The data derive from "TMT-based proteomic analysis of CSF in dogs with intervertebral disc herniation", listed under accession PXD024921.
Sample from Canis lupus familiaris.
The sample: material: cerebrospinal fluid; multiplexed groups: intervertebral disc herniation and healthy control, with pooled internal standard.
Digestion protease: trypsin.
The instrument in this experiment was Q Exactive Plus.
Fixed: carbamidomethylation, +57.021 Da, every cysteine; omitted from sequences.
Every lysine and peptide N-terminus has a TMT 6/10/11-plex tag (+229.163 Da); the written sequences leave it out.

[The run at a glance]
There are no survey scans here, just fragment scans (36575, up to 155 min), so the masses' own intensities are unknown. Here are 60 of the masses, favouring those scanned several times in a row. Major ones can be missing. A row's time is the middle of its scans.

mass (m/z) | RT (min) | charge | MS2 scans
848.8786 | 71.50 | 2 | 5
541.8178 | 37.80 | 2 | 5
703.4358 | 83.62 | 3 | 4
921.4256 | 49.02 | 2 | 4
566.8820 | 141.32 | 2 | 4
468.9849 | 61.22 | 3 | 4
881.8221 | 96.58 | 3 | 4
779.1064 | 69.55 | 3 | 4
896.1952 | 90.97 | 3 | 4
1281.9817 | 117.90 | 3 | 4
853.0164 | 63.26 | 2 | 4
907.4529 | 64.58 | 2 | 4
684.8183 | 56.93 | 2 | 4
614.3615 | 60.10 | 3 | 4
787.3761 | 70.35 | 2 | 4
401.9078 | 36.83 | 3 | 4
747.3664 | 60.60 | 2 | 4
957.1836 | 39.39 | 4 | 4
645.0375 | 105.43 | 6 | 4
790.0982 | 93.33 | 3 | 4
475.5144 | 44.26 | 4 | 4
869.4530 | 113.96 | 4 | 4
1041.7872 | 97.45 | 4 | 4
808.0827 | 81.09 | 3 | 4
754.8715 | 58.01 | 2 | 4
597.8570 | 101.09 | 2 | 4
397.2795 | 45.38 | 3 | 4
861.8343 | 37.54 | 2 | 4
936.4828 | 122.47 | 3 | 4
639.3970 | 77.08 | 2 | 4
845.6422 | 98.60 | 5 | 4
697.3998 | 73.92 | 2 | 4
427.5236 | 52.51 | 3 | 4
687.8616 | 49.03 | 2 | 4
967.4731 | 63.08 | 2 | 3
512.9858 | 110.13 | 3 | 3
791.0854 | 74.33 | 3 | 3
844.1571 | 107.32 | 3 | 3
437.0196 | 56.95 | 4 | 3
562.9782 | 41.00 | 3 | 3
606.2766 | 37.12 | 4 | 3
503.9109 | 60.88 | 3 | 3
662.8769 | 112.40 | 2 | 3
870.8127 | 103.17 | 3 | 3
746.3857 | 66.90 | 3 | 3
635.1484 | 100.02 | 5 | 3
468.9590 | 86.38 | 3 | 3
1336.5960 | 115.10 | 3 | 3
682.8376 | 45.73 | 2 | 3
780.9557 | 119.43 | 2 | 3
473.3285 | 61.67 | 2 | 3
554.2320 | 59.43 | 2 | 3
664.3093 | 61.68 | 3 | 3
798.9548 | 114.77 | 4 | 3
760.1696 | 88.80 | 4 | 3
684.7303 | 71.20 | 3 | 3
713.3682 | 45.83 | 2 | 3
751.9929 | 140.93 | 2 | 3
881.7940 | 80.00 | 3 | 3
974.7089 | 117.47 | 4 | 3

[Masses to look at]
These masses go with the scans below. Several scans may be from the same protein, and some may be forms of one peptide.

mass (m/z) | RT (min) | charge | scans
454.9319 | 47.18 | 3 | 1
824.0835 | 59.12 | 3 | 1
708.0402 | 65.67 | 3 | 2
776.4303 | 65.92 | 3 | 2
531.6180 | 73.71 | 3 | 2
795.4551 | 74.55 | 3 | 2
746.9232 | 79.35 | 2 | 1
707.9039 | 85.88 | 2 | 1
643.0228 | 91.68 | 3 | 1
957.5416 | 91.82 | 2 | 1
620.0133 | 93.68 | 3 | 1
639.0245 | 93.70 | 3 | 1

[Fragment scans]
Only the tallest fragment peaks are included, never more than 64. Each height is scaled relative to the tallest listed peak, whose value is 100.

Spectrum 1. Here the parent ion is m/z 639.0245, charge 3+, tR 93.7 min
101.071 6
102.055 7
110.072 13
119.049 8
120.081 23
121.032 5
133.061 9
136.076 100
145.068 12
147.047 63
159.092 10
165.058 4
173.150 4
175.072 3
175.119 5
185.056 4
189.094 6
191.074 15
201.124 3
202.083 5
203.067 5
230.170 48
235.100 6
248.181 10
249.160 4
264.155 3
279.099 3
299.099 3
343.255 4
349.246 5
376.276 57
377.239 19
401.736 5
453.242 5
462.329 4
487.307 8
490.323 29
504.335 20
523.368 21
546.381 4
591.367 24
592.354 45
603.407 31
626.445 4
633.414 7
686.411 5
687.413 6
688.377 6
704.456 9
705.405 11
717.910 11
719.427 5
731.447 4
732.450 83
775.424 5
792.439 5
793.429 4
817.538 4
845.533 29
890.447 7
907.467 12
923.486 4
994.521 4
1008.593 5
Peak identities:
immonium Y: 136.076
b4: 732.450
y1: 376.276
cleaved tag: 230.170
b3: 603.407
b5: 845.533
b2: 490.323
y3: 591.367
immonium F: 120.081
y2: 504.335
b1: 377.239
y6: 907.467
y4: 705.405
a4: 704.456
y2-NH3: 487.307
y6-NH3: 890.447
immonium E: 102.055
immonium Q: 101.071
y4-NH3: 688.377
y5: 792.439
b6: 1008.593
a1: 349.246
SN internal: 202.083
N(+0.98)S internal: 203.067
a2: 462.329
a5: 817.538
N(+0.98)S-H2O internal: 185.056
YN(+0.98) internal: 279.099
N(+0.98)S-CO internal: 175.072
Best match: FLLEIYN(+0.98)SNSQK
Match confidence: good, 95%
Also possible: none
From: Fibrinogen gamma chain (FGG, A0A8P0TNR1)

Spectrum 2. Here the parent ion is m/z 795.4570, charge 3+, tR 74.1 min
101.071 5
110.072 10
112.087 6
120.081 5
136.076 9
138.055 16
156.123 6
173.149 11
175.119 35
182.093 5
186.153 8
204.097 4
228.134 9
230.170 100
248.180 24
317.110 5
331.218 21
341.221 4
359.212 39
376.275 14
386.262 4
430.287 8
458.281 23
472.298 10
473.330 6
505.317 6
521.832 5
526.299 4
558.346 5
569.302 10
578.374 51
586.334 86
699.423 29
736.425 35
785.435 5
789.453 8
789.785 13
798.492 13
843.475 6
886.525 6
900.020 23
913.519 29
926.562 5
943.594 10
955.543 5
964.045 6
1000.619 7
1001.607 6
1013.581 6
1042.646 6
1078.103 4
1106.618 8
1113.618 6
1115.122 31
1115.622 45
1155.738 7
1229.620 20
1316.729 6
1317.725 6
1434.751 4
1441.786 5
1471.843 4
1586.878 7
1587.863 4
Peak identities:
cleaved tag: 230.170
b3: 586.334
y9²⁺: 578.374
b1: 359.212
y13²⁺: 736.425
y1: 175.119
b6: 913.519
b4: 699.423
b2: 458.281
b13²⁺: 900.020
a1: 331.218
b10: 1229.620
b5: 798.492
p-NH3³⁺: 789.785
y7: 943.594
y7²⁺: 472.298
VQ internal: 228.134
a2: 430.287
p-H2O³⁺: 789.453
y14: 1586.878
y9: 1155.738
y17²⁺: 964.045
immonium R-NH3: 112.087
y15²⁺: 843.475
y18²⁺: 1013.581
y8²⁺: 521.832
a3: 558.346
immonium Q: 101.071
b12: 1441.786
y7-NH3: 926.562
DSGG internal: 317.110
y13: 1471.843
VQL internal: 341.221
Best match: EVQLVDSGGDLVKPGGSLR
Match confidence: fair, 75%
Also possible: something unlisted, speculative, 25%

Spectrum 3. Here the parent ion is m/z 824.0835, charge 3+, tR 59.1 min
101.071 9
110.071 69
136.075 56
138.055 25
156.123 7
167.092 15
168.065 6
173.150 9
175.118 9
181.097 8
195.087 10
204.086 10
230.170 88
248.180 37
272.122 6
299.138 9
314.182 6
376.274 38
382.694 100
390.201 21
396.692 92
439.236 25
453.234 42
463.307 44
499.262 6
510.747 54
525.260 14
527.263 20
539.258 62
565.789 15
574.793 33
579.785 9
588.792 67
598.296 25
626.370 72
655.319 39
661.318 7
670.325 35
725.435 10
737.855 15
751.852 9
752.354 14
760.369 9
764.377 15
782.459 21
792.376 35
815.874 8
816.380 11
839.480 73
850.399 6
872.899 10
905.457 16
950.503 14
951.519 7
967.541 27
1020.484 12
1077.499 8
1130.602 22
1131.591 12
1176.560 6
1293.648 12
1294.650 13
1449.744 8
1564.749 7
Peak identities:
b5²⁺: 396.692
cleaved tag: 230.170
y6: 839.480
y3: 626.370
immonium H: 110.071
b9²⁺: 588.792
b8²⁺: 539.258
immonium Y: 136.075
b7²⁺: 510.747
y2: 463.307
b6²⁺: 453.234
b4: 655.319
y1: 376.274
b10²⁺: 670.325
b5: 792.376
y7: 967.541
b3: 598.296
y8: 1130.602
b1: 390.201
y5: 782.459
b2: 527.263
b6: 905.457
GH-CO internal: 167.092
a5: 764.377
b11²⁺ 13C: 752.354
y7-NH3: 950.503
b7: 1020.484
b12²⁺ 13C: 816.380
y4: 725.435
b14²⁺: 872.899
GH internal: 195.087
b11²⁺: 751.852
immonium Q: 101.071
b9-H2O²⁺: 579.785
b12²⁺: 815.874
y11: 1449.744
b8: 1077.499
b10-H2O²⁺: 661.318
N(+0.98)GV internal: 272.122
a2: 499.262
Best match: CHAGHLN(+0.98)GVYYQGGVYSK isolated at M+1
Match confidence: good, 90%
Also possible: none
From: Fibrinogen gamma chain (FGG, A0A8P0TNR1)

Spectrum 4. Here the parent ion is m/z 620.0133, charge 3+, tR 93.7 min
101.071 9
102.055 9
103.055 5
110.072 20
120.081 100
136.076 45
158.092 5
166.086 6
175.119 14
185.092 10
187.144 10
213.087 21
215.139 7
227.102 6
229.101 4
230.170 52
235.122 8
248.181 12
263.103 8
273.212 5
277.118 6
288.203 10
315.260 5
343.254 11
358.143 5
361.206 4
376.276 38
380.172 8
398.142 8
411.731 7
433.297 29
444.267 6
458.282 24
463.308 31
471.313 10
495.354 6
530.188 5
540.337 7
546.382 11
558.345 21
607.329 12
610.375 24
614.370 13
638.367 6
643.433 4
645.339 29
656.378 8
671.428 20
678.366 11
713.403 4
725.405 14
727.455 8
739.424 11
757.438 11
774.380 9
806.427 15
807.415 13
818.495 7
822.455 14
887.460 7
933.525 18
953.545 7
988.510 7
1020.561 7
Peak identities:
cleaved tag: 230.170
y5: 645.339
b2: 458.282
y1: 175.119
b1: 343.254
b5: 757.438
b5-H2O: 739.424
y2: 288.203
immonium E: 102.055
y6: 774.380
b4: 656.378
y8: 988.510
b7-H2O: 953.545
y7: 887.460
b4-H2O: 638.367
a1: 315.260
y1-NH3: 158.092
Best match: LDPTTITLEPMEIR
Match confidence: firm, 99%
Also possible: none
From: Alpha-mannosidase (MAN2B1, A0A8C0TQU3)

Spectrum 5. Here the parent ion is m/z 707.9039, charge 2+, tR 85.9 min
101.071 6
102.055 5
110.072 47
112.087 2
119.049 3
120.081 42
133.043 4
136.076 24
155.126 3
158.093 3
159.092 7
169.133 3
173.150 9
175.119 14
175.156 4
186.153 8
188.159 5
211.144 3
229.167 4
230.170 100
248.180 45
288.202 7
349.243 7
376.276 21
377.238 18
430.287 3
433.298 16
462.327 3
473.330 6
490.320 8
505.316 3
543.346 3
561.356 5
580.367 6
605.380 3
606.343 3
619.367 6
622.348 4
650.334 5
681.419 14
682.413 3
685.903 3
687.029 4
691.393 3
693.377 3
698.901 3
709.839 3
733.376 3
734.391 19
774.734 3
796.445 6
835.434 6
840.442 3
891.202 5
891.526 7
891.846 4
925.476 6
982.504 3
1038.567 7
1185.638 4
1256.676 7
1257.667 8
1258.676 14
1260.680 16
Peak identities:
cleaved tag: 230.170
immonium F: 120.081
y1: 376.276
b4: 734.391
b1: 377.238
y2: 433.298
y4: 681.419
b2: 490.320
a1: 349.243
y7: 1038.567
b3: 619.367
y3: 580.367
y5: 796.445
y6: 925.476
b5: 835.434
immonium E: 102.055
p-H2O²⁺: 698.901
a2: 462.327
b6: 982.504
Best match: FLEDTFGK
Match confidence: firm, 99%
Also possible: none
From: Alpha-mannosidase (MAN2B1, A0A8C0TQU3)

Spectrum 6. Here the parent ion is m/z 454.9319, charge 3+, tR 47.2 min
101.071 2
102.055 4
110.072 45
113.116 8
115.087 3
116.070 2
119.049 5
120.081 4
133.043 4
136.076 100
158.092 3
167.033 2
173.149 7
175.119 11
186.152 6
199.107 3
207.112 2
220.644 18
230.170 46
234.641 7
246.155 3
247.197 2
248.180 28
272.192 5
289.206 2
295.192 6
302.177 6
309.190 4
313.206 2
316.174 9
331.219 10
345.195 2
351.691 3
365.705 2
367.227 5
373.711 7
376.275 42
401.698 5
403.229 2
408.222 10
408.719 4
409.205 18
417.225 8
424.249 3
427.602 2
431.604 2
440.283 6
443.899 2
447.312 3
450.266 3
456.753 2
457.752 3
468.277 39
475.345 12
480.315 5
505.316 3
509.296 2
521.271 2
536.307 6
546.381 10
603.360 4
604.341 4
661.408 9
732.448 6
Peak identities:
immonium Y: 136.076
cleaved tag: 230.170
immonium H: 110.072
y1: 376.275
b2: 468.277
b5²⁺: 409.205
y2: 475.345
y3: 546.381
b1: 331.219
b3²⁺: 316.174
y4: 661.408
b2²⁺: 234.641
a2: 440.283
y5: 732.448
b2-H2O: 450.266
b4²⁺: 351.691
Best match: THYADAVK
Match confidence: tentative, 55%
Also possible: TYHADAVK, speculative, 20%; something unlisted, speculative, 25%
The peaks leave doubt about the order of one residue pair.

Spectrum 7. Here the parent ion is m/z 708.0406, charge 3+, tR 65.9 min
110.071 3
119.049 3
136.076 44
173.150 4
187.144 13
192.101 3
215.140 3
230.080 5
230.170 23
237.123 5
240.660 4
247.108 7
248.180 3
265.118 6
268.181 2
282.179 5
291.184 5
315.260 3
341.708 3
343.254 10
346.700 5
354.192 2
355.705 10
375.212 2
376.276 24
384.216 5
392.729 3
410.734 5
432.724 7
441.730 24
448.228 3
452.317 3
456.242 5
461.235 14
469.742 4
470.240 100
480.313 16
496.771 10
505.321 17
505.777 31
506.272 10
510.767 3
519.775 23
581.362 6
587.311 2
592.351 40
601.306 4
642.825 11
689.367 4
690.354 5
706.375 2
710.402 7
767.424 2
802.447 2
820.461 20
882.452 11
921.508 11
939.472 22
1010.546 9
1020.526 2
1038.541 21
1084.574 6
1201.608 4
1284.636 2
Peak identities: no assignments
Best match: unknown

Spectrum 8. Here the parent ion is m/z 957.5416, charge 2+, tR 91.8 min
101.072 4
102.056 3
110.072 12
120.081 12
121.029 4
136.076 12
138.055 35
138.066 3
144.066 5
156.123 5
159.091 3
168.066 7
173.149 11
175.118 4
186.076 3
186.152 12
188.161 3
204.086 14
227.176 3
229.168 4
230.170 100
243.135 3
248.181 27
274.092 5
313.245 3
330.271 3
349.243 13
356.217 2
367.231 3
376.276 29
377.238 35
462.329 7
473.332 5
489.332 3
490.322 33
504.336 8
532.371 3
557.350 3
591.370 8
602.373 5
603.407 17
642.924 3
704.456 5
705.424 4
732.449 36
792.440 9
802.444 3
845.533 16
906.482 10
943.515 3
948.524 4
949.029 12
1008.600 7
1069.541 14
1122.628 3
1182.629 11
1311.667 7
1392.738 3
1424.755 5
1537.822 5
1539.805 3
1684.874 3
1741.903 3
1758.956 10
Relative to scan 1, the neutral mass is about 0.98 Da lighter. Recurring here: scan 1's b3, b4, b5, b6, y1, y2, y3 and y5. Moved by the same mass: scan 1's y6 to 906.482.
Peak identities:
cleaved tag: 230.170
b4: 732.449
b1: 377.238
b2: 490.322
y1: 376.276
b3: 603.407
b5: 845.533
y7: 1069.541
a1: 349.243
p-NH3²⁺: 949.029
immonium Y: 136.076
immonium F: 120.081
y8: 1182.629
y6: 906.482
y5: 792.440
y3: 591.370
y2: 504.336
y9: 1311.667
a2: 462.329
b6: 1008.600
a4: 704.456
y10: 1424.755
y11: 1537.822
immonium Q: 101.072
p-H2O²⁺: 948.524
b7: 1122.628
LL internal: 227.176
LE internal: 243.135
immonium E: 102.056
b10-H2O: 1392.738
LLE internal: 356.217
Best match: FLLEIYNSNSQK
Match confidence: firm, 99%
Also possible: none
From: Fibrinogen gamma chain (FGG, A0A8P0TNR1)

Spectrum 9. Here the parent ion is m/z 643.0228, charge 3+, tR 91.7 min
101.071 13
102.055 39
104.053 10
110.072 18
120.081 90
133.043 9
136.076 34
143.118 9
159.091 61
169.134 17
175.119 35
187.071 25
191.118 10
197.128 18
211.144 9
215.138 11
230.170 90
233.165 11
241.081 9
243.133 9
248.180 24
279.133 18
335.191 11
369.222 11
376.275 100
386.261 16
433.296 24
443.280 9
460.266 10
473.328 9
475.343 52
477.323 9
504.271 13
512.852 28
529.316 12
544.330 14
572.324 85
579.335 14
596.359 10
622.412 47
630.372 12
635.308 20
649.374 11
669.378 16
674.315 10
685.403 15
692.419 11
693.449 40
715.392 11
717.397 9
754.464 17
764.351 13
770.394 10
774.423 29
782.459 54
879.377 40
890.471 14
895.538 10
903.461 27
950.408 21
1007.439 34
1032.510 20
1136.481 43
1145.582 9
Peak identities:
cleaved tag: 230.170
b4: 572.324
immonium W: 159.091
b6: 782.459
immonium E: 102.055
y1: 175.119
y7: 774.423
y8: 903.461
y9: 1032.510
a6: 754.464
b2: 386.261
b5: 669.378
a4: 544.330
y5: 630.372
y3: 460.266
b7: 895.538
y6: 717.397
b3: 443.280
Best match: GVGEPLLEEGSGLWVR
Match confidence: firm, 99%
Also possible: none
From: Alpha-mannosidase (MAN2B1, A0A8C0TQU3)

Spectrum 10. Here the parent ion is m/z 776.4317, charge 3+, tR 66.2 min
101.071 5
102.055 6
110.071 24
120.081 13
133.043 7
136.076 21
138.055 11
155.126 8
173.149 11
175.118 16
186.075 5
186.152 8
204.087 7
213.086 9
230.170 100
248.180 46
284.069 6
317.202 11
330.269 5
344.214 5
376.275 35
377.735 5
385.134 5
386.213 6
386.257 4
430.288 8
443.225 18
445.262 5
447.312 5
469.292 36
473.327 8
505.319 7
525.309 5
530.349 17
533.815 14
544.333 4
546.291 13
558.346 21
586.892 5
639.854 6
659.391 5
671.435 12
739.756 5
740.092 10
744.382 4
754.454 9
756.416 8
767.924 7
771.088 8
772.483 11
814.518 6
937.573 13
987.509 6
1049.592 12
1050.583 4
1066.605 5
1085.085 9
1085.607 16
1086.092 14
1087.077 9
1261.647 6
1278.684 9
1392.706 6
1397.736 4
Peak identities:
cleaved tag: 230.170
y6²⁺: 469.292
immonium Y: 136.076
b3: 558.346
a3: 530.349
y1: 175.118
y7²⁺: 533.815
y6: 937.573
b4: 671.435
b7: 1049.592
b1: 317.202
b5: 772.483
b5-H2O: 754.454
y9: 1278.684
b2: 430.288
immonium E: 102.055
b9: 1261.647
y9²⁺: 639.854
y3: 386.213
y7: 1066.605
immonium Q: 101.071
y7-NH3²⁺: 525.309
Best match: SIQITYNPDEPPKPNR
Match confidence: firm, 99%
Also possible: none
From: Fibrinogen gamma chain (FGG, A0A8P0TNR1)

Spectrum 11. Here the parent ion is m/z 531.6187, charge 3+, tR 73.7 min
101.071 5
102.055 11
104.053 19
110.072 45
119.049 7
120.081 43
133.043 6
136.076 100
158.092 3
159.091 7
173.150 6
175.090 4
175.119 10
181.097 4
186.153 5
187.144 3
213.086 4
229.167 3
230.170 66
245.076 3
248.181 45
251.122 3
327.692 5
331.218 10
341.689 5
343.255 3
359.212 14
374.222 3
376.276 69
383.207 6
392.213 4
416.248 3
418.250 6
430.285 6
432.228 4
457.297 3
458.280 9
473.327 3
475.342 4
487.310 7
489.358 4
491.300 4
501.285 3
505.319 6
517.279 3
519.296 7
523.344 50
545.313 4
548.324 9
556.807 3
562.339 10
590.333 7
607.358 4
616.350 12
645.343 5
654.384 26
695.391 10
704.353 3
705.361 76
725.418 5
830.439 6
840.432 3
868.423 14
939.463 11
Peak identities:
immonium Y: 136.076
b5: 705.361
y1: 376.276
cleaved tag: 230.170
y2: 523.344
immonium F: 120.081
y3: 654.384
immonium M: 104.053
b6: 868.423
b7: 939.463
b1: 331.218
a4: 562.339
b4: 590.333
b3: 519.296
b2: 418.250
y4: 725.418
y3²⁺: 327.692
a3: 491.300
a6: 840.432
b3-H2O: 501.285
Best match: TSTADYAMFK
Match confidence: firm, 99%
Also possible: none
From: Fibrinogen gamma chain (FGG, A0A8P0TNR1)

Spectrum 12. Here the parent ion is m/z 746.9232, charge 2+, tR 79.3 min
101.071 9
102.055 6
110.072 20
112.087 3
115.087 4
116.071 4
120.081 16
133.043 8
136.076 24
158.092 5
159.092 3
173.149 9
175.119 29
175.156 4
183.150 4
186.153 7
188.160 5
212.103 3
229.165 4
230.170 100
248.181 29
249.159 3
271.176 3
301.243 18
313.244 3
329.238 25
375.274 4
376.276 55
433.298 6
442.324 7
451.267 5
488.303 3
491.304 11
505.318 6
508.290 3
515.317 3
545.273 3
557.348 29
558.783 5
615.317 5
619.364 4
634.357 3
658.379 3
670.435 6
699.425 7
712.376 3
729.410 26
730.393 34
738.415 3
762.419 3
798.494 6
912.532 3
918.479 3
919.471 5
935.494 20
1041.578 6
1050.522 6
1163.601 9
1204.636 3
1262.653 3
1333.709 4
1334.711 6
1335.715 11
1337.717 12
Peak identities:
cleaved tag: 230.170
y1: 175.119
b3: 557.348
b1: 329.238
immonium Y: 136.076
y7: 935.494
a1: 301.243
y9: 1163.601
immonium Q: 101.071
b2: 442.324
b4: 670.435
b7: 1041.578
y8: 1050.522
immonium E: 102.055
b5: 798.494
y3: 451.267
y1-NH3: 158.092
b6: 912.532
y2-NH3: 271.176
y7-NH3: 918.479
b8: 1204.636
immonium R-NH3: 112.087
Best match: VLDIQNEYIR isolated at M+1
Match confidence: firm, 99%
Also possible: none
From: Alpha-mannosidase (MAN2B1, A0A8C0TQU3)

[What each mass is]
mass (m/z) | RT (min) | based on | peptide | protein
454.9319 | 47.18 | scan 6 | THYADAVK (uncertain) | -
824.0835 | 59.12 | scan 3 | CHAGHLN(+0.98)GVYYQGGVYSK isolated at M+1 | FGG
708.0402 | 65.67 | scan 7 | no label | -
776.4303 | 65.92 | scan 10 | SIQITYNPDEPPKPNR | FGG
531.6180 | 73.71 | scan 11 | TSTADYAMFK | FGG
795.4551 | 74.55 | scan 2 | EVQLVDSGGDLVKPGGSLR (uncertain) | -
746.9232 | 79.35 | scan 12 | VLDIQNEYIR isolated at M+1 | MAN2B1
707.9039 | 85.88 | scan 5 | FLEDTFGK | MAN2B1
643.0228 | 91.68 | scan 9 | GVGEPLLEEGSGLWVR | MAN2B1
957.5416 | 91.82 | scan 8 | FLLEIYNSNSQK | FGG
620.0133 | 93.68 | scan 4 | LDPTTITLEPMEIR | MAN2B1
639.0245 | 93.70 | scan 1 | FLLEIYN(+0.98)SNSQK | FGG

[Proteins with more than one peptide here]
- Scans 1, 3, 8, 10 and 11: 4 peptides of Fibrinogen gamma chain (FGG, A0A8P0TNR1). These scans cover residues 89-104, 135-146, 283-292 and 365-382 of its 445 residues.
- Scans 4, 5, 9 and 12: 4 peptides of Alpha-mannosidase (MAN2B1, A0A8C0TQU3). These scans cover residues 180-187, 602-611, 822-837 and 982-995 of its 1007 residues.